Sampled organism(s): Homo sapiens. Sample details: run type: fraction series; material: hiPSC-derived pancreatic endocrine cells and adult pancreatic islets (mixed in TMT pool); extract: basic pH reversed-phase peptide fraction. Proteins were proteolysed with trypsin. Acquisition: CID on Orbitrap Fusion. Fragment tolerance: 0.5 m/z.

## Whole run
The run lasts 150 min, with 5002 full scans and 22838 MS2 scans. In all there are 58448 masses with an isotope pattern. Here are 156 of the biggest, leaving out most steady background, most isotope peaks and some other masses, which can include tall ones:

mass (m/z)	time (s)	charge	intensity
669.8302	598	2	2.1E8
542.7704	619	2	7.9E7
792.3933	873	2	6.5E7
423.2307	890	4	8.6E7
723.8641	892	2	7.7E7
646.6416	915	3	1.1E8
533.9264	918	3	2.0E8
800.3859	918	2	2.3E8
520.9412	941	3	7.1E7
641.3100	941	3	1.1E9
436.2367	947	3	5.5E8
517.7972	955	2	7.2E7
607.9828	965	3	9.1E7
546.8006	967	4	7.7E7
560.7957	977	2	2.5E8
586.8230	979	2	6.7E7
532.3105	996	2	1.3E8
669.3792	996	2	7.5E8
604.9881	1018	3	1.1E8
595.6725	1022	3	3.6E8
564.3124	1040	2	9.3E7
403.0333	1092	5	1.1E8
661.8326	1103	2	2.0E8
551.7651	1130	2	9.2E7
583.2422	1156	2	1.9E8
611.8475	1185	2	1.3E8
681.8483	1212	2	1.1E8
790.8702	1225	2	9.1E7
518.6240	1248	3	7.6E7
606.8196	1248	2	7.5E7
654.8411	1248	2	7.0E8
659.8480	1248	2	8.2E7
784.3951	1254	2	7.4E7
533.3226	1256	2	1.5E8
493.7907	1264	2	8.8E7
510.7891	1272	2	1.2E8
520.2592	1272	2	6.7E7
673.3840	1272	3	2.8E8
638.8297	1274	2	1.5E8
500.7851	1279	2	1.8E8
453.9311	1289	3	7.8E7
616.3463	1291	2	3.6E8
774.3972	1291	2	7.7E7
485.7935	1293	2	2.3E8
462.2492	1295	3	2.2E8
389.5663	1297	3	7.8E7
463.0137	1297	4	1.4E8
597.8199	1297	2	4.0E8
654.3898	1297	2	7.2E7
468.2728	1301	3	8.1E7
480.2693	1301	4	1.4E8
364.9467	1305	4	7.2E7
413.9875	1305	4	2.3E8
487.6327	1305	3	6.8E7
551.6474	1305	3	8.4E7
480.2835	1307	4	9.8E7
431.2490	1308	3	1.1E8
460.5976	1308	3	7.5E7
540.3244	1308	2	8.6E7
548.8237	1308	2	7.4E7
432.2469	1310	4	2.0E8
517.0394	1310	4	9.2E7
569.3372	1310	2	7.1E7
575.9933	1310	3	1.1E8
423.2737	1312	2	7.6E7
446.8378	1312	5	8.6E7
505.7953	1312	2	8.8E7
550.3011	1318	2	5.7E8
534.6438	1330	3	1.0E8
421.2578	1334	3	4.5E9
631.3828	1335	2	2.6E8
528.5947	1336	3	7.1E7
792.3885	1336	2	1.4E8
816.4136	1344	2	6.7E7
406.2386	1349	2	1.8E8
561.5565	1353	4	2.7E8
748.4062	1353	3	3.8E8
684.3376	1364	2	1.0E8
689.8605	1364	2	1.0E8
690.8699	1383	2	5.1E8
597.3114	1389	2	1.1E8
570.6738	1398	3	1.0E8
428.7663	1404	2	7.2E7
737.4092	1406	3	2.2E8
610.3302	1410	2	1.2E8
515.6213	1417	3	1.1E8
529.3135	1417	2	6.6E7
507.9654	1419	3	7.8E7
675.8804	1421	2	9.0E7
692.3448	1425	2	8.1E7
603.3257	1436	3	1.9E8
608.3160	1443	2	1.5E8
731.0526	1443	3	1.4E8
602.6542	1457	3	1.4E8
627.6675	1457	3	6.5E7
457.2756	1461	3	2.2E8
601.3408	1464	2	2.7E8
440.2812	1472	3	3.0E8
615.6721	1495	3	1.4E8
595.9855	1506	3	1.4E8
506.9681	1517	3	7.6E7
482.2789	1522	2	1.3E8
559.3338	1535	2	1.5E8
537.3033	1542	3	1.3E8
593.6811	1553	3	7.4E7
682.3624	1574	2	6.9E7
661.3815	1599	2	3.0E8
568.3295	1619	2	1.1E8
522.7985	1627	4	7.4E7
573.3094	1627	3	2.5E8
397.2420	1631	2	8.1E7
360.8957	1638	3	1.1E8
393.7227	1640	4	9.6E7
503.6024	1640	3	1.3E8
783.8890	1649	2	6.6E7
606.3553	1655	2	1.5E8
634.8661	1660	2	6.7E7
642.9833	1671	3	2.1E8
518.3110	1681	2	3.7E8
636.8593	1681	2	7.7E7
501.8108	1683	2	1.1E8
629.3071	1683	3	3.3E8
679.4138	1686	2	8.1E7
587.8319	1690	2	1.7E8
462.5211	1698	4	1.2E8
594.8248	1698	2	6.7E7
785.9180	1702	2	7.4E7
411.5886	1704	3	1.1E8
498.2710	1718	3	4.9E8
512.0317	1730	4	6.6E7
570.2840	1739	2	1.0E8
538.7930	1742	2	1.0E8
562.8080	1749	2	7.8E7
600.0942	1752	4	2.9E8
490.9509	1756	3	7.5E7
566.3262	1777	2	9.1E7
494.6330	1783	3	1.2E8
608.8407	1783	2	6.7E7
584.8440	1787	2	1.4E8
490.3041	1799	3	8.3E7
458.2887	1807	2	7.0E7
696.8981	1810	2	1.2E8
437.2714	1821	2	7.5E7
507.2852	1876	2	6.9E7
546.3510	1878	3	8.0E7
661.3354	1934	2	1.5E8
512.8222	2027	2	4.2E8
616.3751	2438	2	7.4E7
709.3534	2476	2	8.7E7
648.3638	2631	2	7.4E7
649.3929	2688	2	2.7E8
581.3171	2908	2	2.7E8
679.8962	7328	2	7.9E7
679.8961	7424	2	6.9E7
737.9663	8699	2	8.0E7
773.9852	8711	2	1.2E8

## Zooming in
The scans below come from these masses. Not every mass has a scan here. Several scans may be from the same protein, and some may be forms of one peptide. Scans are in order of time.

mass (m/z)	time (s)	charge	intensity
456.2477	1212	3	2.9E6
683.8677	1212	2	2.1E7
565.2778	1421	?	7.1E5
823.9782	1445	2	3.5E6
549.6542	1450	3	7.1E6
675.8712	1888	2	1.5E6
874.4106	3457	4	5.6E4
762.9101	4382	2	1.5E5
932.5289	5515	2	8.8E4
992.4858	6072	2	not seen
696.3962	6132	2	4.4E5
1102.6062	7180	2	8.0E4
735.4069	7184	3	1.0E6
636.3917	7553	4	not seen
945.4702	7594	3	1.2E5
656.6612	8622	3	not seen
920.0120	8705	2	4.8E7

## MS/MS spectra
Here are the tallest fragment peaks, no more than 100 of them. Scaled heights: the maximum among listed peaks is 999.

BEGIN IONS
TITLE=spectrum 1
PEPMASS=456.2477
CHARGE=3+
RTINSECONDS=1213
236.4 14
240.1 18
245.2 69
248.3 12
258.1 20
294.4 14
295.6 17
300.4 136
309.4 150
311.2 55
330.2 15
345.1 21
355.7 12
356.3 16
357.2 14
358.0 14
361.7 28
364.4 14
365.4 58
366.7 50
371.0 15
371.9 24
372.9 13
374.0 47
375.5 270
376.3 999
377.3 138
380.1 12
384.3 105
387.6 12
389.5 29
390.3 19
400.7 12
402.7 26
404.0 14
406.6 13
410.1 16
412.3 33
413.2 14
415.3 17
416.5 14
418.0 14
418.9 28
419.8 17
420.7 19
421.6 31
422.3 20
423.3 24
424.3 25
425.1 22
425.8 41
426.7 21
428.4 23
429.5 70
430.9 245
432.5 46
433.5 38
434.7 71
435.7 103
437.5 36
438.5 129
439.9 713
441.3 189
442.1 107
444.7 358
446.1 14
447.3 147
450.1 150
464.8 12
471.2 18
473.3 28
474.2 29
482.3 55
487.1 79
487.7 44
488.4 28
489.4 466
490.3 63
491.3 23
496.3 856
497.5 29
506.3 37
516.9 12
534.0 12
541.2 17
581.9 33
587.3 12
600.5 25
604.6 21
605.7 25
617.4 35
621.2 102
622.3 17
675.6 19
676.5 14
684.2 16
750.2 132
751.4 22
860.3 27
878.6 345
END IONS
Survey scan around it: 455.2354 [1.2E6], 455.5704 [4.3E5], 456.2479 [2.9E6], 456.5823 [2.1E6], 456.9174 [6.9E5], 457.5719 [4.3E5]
Peptide candidates:
1. [+229.1629]-M[+15.9949]EDEQLK[+229.1629] (almost certain)
Protein: Copper chaperone for superoxide dismutase (CCS, O14618)
Explained peaks:
309.4: y3++
375.5: b4++
376.3: y1
430.9: b5-H2O++
439.9: b5++
489.4: y2
490.3: y2 isotope
506.3: b2
617.4: y3
621.2: b3
622.3: b3 isotope
750.2: b4
878.6: b5

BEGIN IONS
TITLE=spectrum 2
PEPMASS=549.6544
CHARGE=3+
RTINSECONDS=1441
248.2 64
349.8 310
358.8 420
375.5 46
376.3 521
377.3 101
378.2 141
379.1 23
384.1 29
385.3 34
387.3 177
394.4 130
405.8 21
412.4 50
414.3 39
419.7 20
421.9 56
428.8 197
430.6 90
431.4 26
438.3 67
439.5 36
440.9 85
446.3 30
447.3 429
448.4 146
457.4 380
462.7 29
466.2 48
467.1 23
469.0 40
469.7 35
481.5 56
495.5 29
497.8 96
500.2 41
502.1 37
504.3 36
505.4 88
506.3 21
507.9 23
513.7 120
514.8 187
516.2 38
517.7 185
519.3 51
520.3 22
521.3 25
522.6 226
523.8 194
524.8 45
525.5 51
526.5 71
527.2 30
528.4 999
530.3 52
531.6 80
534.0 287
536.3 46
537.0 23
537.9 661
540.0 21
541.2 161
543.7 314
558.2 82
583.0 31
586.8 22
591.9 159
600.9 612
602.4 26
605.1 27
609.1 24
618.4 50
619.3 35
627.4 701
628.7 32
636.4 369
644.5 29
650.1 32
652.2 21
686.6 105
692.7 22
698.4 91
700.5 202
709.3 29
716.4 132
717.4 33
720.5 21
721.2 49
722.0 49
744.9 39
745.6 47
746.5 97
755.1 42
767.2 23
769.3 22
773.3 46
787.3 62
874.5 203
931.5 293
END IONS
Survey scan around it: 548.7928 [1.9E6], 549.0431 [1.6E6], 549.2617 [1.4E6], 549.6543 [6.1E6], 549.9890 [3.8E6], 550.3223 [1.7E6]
Peptide candidates:
1. [+229.1629]-SLQQTSGPATAK[+229.1629] (almost certain)
Protein: Microtubule-associated protein 2 (MAP2, P11137)
Explained peaks:
358.8: y5++
376.3: y1
377.3: y1 isotope
378.2: y6-H2O++
387.3: y6++
428.8: b6-H2O++
447.3: y2
448.4: y2 isotope
457.4: b7-H2O++
514.8: b8++
541.2: b9-H2O++ or b3-NH3
543.7: p-H2O+++
558.2: b3
591.9: b10-H2O++
600.9: b10++
627.4: b11-H2O++
636.4: b11++
686.6: b4
698.4: y5-H2O
716.4: y5
717.4: y5 isotope
874.5: b6
931.5: b7

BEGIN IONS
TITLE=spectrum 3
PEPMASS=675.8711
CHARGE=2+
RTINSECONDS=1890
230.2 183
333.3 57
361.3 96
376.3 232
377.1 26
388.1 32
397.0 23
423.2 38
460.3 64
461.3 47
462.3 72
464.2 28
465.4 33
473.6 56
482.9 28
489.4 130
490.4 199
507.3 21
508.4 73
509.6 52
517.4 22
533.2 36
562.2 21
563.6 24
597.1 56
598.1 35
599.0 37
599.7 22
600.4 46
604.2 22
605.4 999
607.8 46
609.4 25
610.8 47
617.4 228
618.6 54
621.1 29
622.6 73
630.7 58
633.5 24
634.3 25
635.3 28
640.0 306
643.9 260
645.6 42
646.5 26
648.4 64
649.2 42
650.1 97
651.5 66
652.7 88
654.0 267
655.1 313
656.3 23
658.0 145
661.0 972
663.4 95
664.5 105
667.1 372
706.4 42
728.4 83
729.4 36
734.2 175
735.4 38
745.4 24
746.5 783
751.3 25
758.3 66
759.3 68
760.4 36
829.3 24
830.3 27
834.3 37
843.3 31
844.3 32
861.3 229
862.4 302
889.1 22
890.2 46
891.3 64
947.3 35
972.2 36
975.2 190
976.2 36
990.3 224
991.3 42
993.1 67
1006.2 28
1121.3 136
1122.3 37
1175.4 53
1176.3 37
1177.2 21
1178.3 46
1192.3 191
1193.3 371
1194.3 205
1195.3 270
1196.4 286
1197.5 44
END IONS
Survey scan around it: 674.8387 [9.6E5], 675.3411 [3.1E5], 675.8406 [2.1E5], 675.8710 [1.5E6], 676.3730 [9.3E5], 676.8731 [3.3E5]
Relative to scan 1, this peptide measures about 15.99 Da lighter. Shared peaks include scan 1's y1, y2 and y3. Shifted by that mass: scan 1's b2 to 490.4, b3 to 605.4, b4 to 734.2, b5 to 862.4.
Peptide candidates:
1. [+229.1629]-MEDEQLK[+229.1629] (almost certain)
Protein: Copper chaperone for superoxide dismutase (CCS, O14618)
Explained peaks:
333.3: a1
361.3: b1
376.3: y1
377.1: y1 isotope
462.3: a2
489.4: y2
490.4: b2
600.4: y3-NH3
605.4: b3
617.4: y3
618.6: y3 isotope
667.1: p-H2O++
734.2: b4
735.4: b4 isotope
746.5: y4
861.3: y5
862.4: b5

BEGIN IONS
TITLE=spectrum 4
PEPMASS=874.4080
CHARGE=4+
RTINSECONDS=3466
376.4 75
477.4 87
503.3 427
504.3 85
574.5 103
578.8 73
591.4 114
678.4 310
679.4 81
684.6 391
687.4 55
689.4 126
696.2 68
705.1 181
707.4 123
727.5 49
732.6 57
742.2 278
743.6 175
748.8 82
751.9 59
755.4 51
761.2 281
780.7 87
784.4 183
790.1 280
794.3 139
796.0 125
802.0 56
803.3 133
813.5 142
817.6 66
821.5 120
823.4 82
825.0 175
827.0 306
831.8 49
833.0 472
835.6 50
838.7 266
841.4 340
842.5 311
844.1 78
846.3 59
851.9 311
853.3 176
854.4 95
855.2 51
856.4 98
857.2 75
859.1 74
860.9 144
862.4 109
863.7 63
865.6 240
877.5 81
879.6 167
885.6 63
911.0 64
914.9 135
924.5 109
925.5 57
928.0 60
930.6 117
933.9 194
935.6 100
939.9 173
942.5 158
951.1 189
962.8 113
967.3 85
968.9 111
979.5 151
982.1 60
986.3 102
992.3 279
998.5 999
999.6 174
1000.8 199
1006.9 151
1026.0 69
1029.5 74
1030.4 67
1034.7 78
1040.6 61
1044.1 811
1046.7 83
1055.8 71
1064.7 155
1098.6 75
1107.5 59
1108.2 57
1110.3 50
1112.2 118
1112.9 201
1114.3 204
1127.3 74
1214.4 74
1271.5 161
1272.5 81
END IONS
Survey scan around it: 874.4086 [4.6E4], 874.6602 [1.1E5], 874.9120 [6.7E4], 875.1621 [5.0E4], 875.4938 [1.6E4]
Peptide candidates:
1. [+229.1629]-SAN[+0.9840]GFPYREDEEGAFGEHGSQGTYSNTK[+229.1629] (highly likely)
Protein: Microtubule-associated protein 2 (MAP2, P11137)
Explained peaks:
376.4: y1
477.4: y2
503.3: b3
504.3: b3 isotope
591.4: y3
678.4: y4
679.4: y4 isotope
684.6: b10++
705.1: y11++
707.4: b5
813.5: b12++
833.0: b21+++
841.4: y5
851.9: b22+++
877.5: b14++
935.6: y16++
942.5: y6
951.1: b15++
967.3: b7
979.5: b16++ or y24+++
998.5: y25+++
1044.1: b17++
1064.7: y18++
1271.5: y10
1272.5: y10 isotope

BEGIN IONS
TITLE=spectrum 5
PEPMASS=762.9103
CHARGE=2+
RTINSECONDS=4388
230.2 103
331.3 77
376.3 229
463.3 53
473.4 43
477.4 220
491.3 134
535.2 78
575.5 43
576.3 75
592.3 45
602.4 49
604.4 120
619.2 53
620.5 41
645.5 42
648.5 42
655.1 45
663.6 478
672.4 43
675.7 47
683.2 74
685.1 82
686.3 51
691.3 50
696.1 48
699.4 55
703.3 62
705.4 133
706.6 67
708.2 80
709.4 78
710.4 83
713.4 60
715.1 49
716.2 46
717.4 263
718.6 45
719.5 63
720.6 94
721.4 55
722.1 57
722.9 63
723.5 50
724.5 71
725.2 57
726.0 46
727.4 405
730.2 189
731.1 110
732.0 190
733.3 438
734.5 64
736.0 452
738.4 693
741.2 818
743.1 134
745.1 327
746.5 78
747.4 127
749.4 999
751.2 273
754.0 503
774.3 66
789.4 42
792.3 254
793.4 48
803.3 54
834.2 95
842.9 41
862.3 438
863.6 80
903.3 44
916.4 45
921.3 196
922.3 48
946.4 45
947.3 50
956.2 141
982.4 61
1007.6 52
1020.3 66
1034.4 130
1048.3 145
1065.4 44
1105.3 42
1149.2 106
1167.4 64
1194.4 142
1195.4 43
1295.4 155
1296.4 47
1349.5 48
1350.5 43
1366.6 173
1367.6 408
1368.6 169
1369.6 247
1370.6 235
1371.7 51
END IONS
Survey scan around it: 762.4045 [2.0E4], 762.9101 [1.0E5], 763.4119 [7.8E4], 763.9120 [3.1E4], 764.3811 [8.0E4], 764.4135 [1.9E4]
Peptide candidates:
1. [+229.1629]-TC[+57.0215]LEEWTK[+229.1629] (almost certain)
Protein: Cytoplasmic dynein 2 heavy chain 1 (DYNC2H1, Q8NCM8)
Explained peaks:
331.3: b1
376.3: y1
463.3: a2
477.4: y2
491.3: b2
576.3: a3
604.4: b3
663.6: y3
705.4: a4
733.3: b4
734.5: b4 isotope
754.0: p-H2O++
774.3: y4-H2O
792.3: y4
793.4: y4 isotope
862.3: b5
921.3: y5
922.3: y5 isotope
1034.4: y6
1048.3: b6
1194.4: y7
1195.4: y7 isotope

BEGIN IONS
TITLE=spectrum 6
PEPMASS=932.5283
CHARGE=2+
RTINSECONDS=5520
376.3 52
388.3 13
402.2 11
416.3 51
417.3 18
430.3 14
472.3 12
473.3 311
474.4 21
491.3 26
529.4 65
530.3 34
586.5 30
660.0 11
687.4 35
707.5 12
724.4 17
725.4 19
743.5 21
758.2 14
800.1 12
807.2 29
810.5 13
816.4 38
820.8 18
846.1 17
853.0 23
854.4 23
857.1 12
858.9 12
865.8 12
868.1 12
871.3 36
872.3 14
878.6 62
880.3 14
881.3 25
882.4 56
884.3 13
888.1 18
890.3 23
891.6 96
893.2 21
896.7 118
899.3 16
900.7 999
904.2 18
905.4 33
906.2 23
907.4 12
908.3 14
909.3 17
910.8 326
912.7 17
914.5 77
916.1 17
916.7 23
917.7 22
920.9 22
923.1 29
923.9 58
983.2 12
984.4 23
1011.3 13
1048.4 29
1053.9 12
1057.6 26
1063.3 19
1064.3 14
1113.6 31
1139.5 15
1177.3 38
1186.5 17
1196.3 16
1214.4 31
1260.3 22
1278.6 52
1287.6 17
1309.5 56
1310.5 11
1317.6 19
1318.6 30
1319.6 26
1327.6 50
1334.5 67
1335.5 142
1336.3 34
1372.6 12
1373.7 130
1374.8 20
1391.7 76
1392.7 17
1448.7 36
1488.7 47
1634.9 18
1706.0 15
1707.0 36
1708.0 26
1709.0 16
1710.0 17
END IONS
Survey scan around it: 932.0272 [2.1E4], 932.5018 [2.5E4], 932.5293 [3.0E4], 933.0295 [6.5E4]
Peptide candidates:
1. [+229.1629]-SIM[+15.9949]TEQLETIPK[+229.1629] (almost certain)
Protein: Microtubule-associated protein 2 (MAP2, P11137)
Explained peaks:
376.3: y1
473.3: y2
474.4: y2 isotope
529.4: y7++
586.5: y3
687.4: y4
807.2: b5
816.4: y5
1048.4: b7
1057.6: y7
1278.6: b9
1373.7: b10-H2O
1391.7: b10
1392.7: b10 isotope
1488.7: b11

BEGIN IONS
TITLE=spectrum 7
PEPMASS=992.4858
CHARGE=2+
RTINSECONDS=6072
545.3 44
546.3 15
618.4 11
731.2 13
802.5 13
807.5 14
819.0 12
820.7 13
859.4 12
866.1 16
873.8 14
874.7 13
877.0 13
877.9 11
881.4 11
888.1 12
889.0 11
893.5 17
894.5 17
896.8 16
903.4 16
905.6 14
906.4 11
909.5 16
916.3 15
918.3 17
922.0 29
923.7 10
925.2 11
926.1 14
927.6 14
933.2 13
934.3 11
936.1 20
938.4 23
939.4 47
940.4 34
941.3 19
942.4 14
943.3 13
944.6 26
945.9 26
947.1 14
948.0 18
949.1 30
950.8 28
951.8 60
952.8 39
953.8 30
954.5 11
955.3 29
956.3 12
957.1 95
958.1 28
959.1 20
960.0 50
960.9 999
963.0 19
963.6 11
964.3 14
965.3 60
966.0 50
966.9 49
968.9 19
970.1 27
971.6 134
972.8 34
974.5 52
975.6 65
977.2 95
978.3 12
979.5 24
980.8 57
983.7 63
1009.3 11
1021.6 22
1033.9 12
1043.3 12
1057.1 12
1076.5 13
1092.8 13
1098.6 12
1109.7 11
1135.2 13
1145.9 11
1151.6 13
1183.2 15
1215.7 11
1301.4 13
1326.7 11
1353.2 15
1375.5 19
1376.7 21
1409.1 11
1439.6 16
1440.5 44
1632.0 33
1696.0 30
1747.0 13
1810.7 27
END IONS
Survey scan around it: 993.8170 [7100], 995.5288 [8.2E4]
Peptide candidates:
1. [+229.1629]-ISDFGQM[+15.9949]ASGLNIDDR (more likely than not)
Protein: Microtubule-associated protein 2 (MAP2, P11137), if the peptide is right
Explained peaks:
545.3: b3
546.3: b3 isotope
960.9: y9

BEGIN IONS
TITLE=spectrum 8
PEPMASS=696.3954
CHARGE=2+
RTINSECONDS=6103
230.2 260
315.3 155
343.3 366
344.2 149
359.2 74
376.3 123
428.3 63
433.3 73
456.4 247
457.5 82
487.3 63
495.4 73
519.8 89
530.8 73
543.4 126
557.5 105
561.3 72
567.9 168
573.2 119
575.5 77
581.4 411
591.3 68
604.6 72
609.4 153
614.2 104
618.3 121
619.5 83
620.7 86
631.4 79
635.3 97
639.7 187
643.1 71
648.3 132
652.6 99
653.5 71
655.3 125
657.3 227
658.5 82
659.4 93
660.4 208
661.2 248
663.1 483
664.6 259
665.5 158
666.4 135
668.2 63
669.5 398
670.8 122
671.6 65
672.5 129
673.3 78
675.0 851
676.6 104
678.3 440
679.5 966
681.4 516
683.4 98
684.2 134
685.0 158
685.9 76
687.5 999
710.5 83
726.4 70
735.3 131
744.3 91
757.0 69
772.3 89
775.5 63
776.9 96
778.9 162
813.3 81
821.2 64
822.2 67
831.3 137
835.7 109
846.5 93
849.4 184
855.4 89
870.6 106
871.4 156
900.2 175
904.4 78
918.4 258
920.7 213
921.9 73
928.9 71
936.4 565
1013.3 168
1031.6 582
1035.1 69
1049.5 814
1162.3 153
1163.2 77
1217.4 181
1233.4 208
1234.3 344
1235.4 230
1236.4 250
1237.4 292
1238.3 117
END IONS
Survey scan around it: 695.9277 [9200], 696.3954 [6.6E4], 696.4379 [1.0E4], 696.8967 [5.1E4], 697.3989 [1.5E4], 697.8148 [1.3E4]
Peptide candidates:
1. [+229.1629]-LLSNSSSLWR (almost certain)
Protein: Threonine--tRNA ligase, mitochondrial (TARS2, Q9BW92)
Explained peaks:
315.3: a1
343.3: b1
428.3: a2
456.4: b2
457.5: b2 isotope
543.4: b3
561.3: y4
631.4: y5-NH3
648.3: y5
657.3: b4
687.5: p-H2O++
726.4: b5-H2O
735.3: y6
744.3: b5
831.3: b6 or y7-H2O
849.4: y7
918.4: b7 or y8-H2O
936.4: y8
1031.6: b8
1049.5: y9

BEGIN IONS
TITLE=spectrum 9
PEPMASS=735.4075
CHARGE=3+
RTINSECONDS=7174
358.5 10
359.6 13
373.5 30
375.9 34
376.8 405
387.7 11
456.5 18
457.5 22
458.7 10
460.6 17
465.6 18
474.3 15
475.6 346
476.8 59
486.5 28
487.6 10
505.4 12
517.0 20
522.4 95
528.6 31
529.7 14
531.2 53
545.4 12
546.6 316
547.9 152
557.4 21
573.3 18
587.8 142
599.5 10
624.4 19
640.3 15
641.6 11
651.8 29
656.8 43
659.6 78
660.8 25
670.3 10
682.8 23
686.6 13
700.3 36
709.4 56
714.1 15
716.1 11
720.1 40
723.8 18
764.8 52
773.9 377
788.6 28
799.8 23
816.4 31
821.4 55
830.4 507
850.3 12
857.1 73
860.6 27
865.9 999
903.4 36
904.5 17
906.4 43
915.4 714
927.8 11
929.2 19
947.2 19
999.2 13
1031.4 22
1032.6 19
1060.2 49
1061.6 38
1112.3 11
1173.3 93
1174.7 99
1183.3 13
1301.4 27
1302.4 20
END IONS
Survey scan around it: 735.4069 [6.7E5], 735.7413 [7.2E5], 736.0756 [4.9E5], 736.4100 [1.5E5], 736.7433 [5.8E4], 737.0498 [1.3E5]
Peptide candidates:
1. [+229.1629]-ETSPESSLIQDEIAVK[+229.1629] (almost certain)
Protein: Microtubule-associated protein 2 (MAP2, P11137)
Explained peaks:
376.8: y1
457.5: y2-H2O
475.6: y2
476.8: y2 isotope
528.6: y3-H2O
529.7: y3-H2O isotope
531.2: b8++
546.6: y3
587.8: b9++
659.6: y4
700.3: b11-H2O++
773.9: b12++
788.6: y5
830.4: b13++
860.6: b6
865.9: b14++
906.4: b15-H2O++
915.4: b15++

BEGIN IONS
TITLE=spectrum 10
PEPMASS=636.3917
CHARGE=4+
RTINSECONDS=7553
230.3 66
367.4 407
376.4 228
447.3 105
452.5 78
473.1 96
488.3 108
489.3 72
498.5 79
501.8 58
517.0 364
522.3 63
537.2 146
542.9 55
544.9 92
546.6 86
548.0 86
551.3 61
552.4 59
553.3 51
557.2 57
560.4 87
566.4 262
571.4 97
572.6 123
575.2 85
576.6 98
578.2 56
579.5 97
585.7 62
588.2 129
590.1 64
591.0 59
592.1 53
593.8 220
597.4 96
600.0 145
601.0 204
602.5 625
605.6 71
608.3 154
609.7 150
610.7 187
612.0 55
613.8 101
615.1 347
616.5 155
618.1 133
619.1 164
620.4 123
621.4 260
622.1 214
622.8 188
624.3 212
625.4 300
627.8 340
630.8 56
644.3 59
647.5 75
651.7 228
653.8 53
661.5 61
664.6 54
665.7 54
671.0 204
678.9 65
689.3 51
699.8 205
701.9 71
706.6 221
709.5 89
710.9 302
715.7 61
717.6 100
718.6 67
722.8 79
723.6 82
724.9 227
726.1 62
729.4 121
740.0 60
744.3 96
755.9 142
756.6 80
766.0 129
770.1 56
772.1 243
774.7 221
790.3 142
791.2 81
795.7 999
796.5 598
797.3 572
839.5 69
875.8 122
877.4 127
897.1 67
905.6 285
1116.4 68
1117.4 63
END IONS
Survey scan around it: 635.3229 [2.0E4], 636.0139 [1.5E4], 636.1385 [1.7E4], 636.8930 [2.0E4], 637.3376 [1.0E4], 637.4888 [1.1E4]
Peptide candidates:
1. [+229.1629]-STK[+229.1629]QEVAVFVFDK[+229.1629]K[+229.1629] (almost certain)
Protein: SCY1-like protein 2 (SCYL2, Q6P3W7)
Explained peaks:
367.4: y2++
376.4: y1
517.0: b5++
566.4: b6++
621.4: y6++
651.7: b8++
671.0: y7++
706.6: y8++
724.9: b9++
755.9: y9++
774.7: b10++
905.6: b12++

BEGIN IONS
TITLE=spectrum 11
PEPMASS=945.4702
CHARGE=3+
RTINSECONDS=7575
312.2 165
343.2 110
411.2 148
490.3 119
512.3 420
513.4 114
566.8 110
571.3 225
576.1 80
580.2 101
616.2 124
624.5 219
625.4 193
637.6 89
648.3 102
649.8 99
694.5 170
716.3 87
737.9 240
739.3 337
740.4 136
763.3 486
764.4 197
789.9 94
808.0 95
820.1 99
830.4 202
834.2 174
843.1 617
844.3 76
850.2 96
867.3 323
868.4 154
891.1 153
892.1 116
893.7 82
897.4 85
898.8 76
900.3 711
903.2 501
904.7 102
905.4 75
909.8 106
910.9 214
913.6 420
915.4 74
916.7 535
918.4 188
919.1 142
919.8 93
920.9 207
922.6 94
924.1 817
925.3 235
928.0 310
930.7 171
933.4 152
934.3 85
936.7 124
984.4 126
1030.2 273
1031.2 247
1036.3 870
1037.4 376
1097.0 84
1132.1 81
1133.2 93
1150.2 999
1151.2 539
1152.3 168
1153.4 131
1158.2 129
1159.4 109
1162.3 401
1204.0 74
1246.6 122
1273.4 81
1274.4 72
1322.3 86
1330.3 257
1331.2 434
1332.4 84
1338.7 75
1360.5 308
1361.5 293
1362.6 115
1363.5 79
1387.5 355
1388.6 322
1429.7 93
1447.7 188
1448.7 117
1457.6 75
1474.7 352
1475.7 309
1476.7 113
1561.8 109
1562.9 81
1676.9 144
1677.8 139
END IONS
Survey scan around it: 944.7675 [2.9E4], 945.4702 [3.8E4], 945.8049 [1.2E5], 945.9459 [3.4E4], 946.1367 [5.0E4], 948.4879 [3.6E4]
Peptide candidates:
1. [+229.1629]-LFGTDGTDNPLSGGDQYQNITVHR (almost certain)
Protein: X-ray repair cross-complementing protein 5 (XRCC5, P13010)
Explained peaks:
312.2: y2
343.2: b1
411.2: y3
490.3: b2
512.3: y4
513.4: y4 isotope
648.3: b4
694.5: y12++
737.9: y13++
739.3: y6
740.4: y6 isotope
763.3: b5
764.4: b5 isotope
820.1: b6
843.1: y15++
867.3: y7
868.4: y7 isotope
900.3: y16++
903.2: b16++
984.4: b17++
1030.2: y8
1036.3: b8 or y19++
1150.2: b9
1151.2: b9 isotope
1162.3: b20++
1246.6: y23++
1273.4: y10
1274.4: y10 isotope
1330.3: y11 or b23++
1360.5: b11
1361.5: b11 isotope
1387.5: y12
1388.6: y12 isotope
1447.7: b12
1448.7: b12 isotope
1457.6: y13-NH3
1474.7: y13
1475.7: y13 isotope
1561.8: b14
1562.9: b14 isotope

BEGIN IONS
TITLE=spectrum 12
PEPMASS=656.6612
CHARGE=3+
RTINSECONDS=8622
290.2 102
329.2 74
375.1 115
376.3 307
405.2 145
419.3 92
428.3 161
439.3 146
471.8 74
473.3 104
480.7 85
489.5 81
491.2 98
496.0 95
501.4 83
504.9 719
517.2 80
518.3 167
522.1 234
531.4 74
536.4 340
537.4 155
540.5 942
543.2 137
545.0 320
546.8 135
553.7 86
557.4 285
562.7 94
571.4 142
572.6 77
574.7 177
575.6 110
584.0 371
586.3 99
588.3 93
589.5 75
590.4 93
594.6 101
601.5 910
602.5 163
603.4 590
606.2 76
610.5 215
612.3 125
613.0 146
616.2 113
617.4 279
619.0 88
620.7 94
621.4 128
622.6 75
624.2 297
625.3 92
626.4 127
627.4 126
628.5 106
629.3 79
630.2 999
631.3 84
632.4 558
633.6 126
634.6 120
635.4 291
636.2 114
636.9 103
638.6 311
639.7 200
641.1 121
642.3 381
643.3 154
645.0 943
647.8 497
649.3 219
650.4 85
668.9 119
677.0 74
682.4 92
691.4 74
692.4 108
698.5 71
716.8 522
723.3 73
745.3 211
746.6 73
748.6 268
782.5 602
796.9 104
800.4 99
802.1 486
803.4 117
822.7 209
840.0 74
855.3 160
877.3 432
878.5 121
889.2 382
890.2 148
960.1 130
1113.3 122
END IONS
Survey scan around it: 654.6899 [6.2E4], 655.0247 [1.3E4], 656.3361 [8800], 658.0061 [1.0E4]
Peptide candidates:
1. [+229.1629]-ISDFGQMASGLNIDDR (almost certain)
Protein: Microtubule-associated protein 2 (MAP2, P11137)
Explained peaks:
480.7: y9++
540.5: b8++
545.0: b3
584.0: b9++
612.3: b10++
638.6: y12++
668.9: b11++
716.8: b12-H2O++
745.3: y6
782.5: b13++
802.1: y7
840.0: b14++
877.3: b6
889.2: y8
890.2: y8 isotope
960.1: y9

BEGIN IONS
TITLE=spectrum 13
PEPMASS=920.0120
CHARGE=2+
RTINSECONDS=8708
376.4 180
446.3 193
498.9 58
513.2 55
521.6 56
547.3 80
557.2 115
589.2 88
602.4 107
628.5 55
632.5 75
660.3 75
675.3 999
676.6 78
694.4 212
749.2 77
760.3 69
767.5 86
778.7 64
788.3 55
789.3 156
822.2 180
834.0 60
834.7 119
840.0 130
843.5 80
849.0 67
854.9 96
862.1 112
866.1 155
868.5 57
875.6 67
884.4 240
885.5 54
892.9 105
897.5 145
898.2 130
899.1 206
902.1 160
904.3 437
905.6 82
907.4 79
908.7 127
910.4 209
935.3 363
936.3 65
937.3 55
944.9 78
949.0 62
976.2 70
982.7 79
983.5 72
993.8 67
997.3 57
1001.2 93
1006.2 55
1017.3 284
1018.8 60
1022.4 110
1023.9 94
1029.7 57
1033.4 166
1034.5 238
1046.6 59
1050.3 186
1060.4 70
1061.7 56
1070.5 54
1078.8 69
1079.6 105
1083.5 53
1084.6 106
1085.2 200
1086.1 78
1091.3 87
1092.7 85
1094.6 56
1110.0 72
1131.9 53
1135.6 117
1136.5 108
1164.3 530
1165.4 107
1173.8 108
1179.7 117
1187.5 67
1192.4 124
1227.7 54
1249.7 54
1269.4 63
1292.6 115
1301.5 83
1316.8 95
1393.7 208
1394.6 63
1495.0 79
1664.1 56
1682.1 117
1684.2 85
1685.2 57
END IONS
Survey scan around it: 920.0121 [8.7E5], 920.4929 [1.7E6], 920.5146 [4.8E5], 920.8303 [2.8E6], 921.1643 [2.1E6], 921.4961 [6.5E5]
Peptide candidates:
1. [+229.1629]-TDTLEDLFPTTK[+229.1629] (almost certain)
Protein: X-ray repair cross-complementing protein 5 (XRCC5, P13010)
Explained peaks:
547.3: b3
660.3: b4
675.3: y4
789.3: b5
822.2: y5
904.3: b6
935.3: y6
936.3: y6 isotope
1017.3: b7
1033.4: y7-NH3
1050.3: y7
1164.3: b8
1165.4: b8 isotope
1179.7: y8
1292.6: y9
1393.7: y10
1394.6: y10 isotope

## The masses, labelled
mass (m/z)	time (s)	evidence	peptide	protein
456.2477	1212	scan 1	[+229.1629]-M[+15.9949]EDEQLK[+229.1629]	CCS
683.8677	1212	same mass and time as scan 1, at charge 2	[+229.1629]-M[+15.9949]EDEQLK[+229.1629]	CCS
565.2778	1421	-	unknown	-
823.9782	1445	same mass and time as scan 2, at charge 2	[+229.1629]-SLQQTSGPATAK[+229.1629]	MAP2
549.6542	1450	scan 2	[+229.1629]-SLQQTSGPATAK[+229.1629]	MAP2
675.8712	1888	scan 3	[+229.1629]-MEDEQLK[+229.1629]	CCS
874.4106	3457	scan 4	[+229.1629]-SAN[+0.9840]GFPYREDEEGAFGEHGSQGTYSNTK[+229.1629]	MAP2
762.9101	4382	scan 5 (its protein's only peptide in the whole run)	[+229.1629]-TC[+57.0215]LEEWTK[+229.1629]	DYNC2H1 (rests on one peptide)
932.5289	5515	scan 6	[+229.1629]-SIM[+15.9949]TEQLETIPK[+229.1629]	MAP2
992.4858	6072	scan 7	[+229.1629]-ISDFGQM[+15.9949]ASGLNIDDR (uncertain)	MAP2, if the peptide is right
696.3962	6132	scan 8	[+229.1629]-LLSNSSSLWR	TARS2
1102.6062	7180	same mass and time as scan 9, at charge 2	[+229.1629]-ETSPESSLIQDEIAVK[+229.1629]	MAP2
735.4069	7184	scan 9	[+229.1629]-ETSPESSLIQDEIAVK[+229.1629]	MAP2
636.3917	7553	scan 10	[+229.1629]-STK[+229.1629]QEVAVFVFDK[+229.1629]K[+229.1629]	SCYL2
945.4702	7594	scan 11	[+229.1629]-LFGTDGTDNPLSGGDQYQNITVHR	XRCC5
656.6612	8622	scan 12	[+229.1629]-ISDFGQMASGLNIDDR	MAP2
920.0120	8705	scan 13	[+229.1629]-TDTLEDLFPTTK[+229.1629]	XRCC5

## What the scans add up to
- Scans 2, 4, 6, 9 and 12: 5 peptides of Microtubule-associated protein 2 (MAP2, P11137). These scans cover residues 44-71, 352-363, 1050-1065, 1153-1168 and 1398-1409 of its 1827 residues. Scan 7 may belong here too.
- Scans 11 and 13: 2 peptides of X-ray repair cross-complementing protein 5 (XRCC5, P13010). These scans cover residues 58-81 and 470-481 of its 732 residues.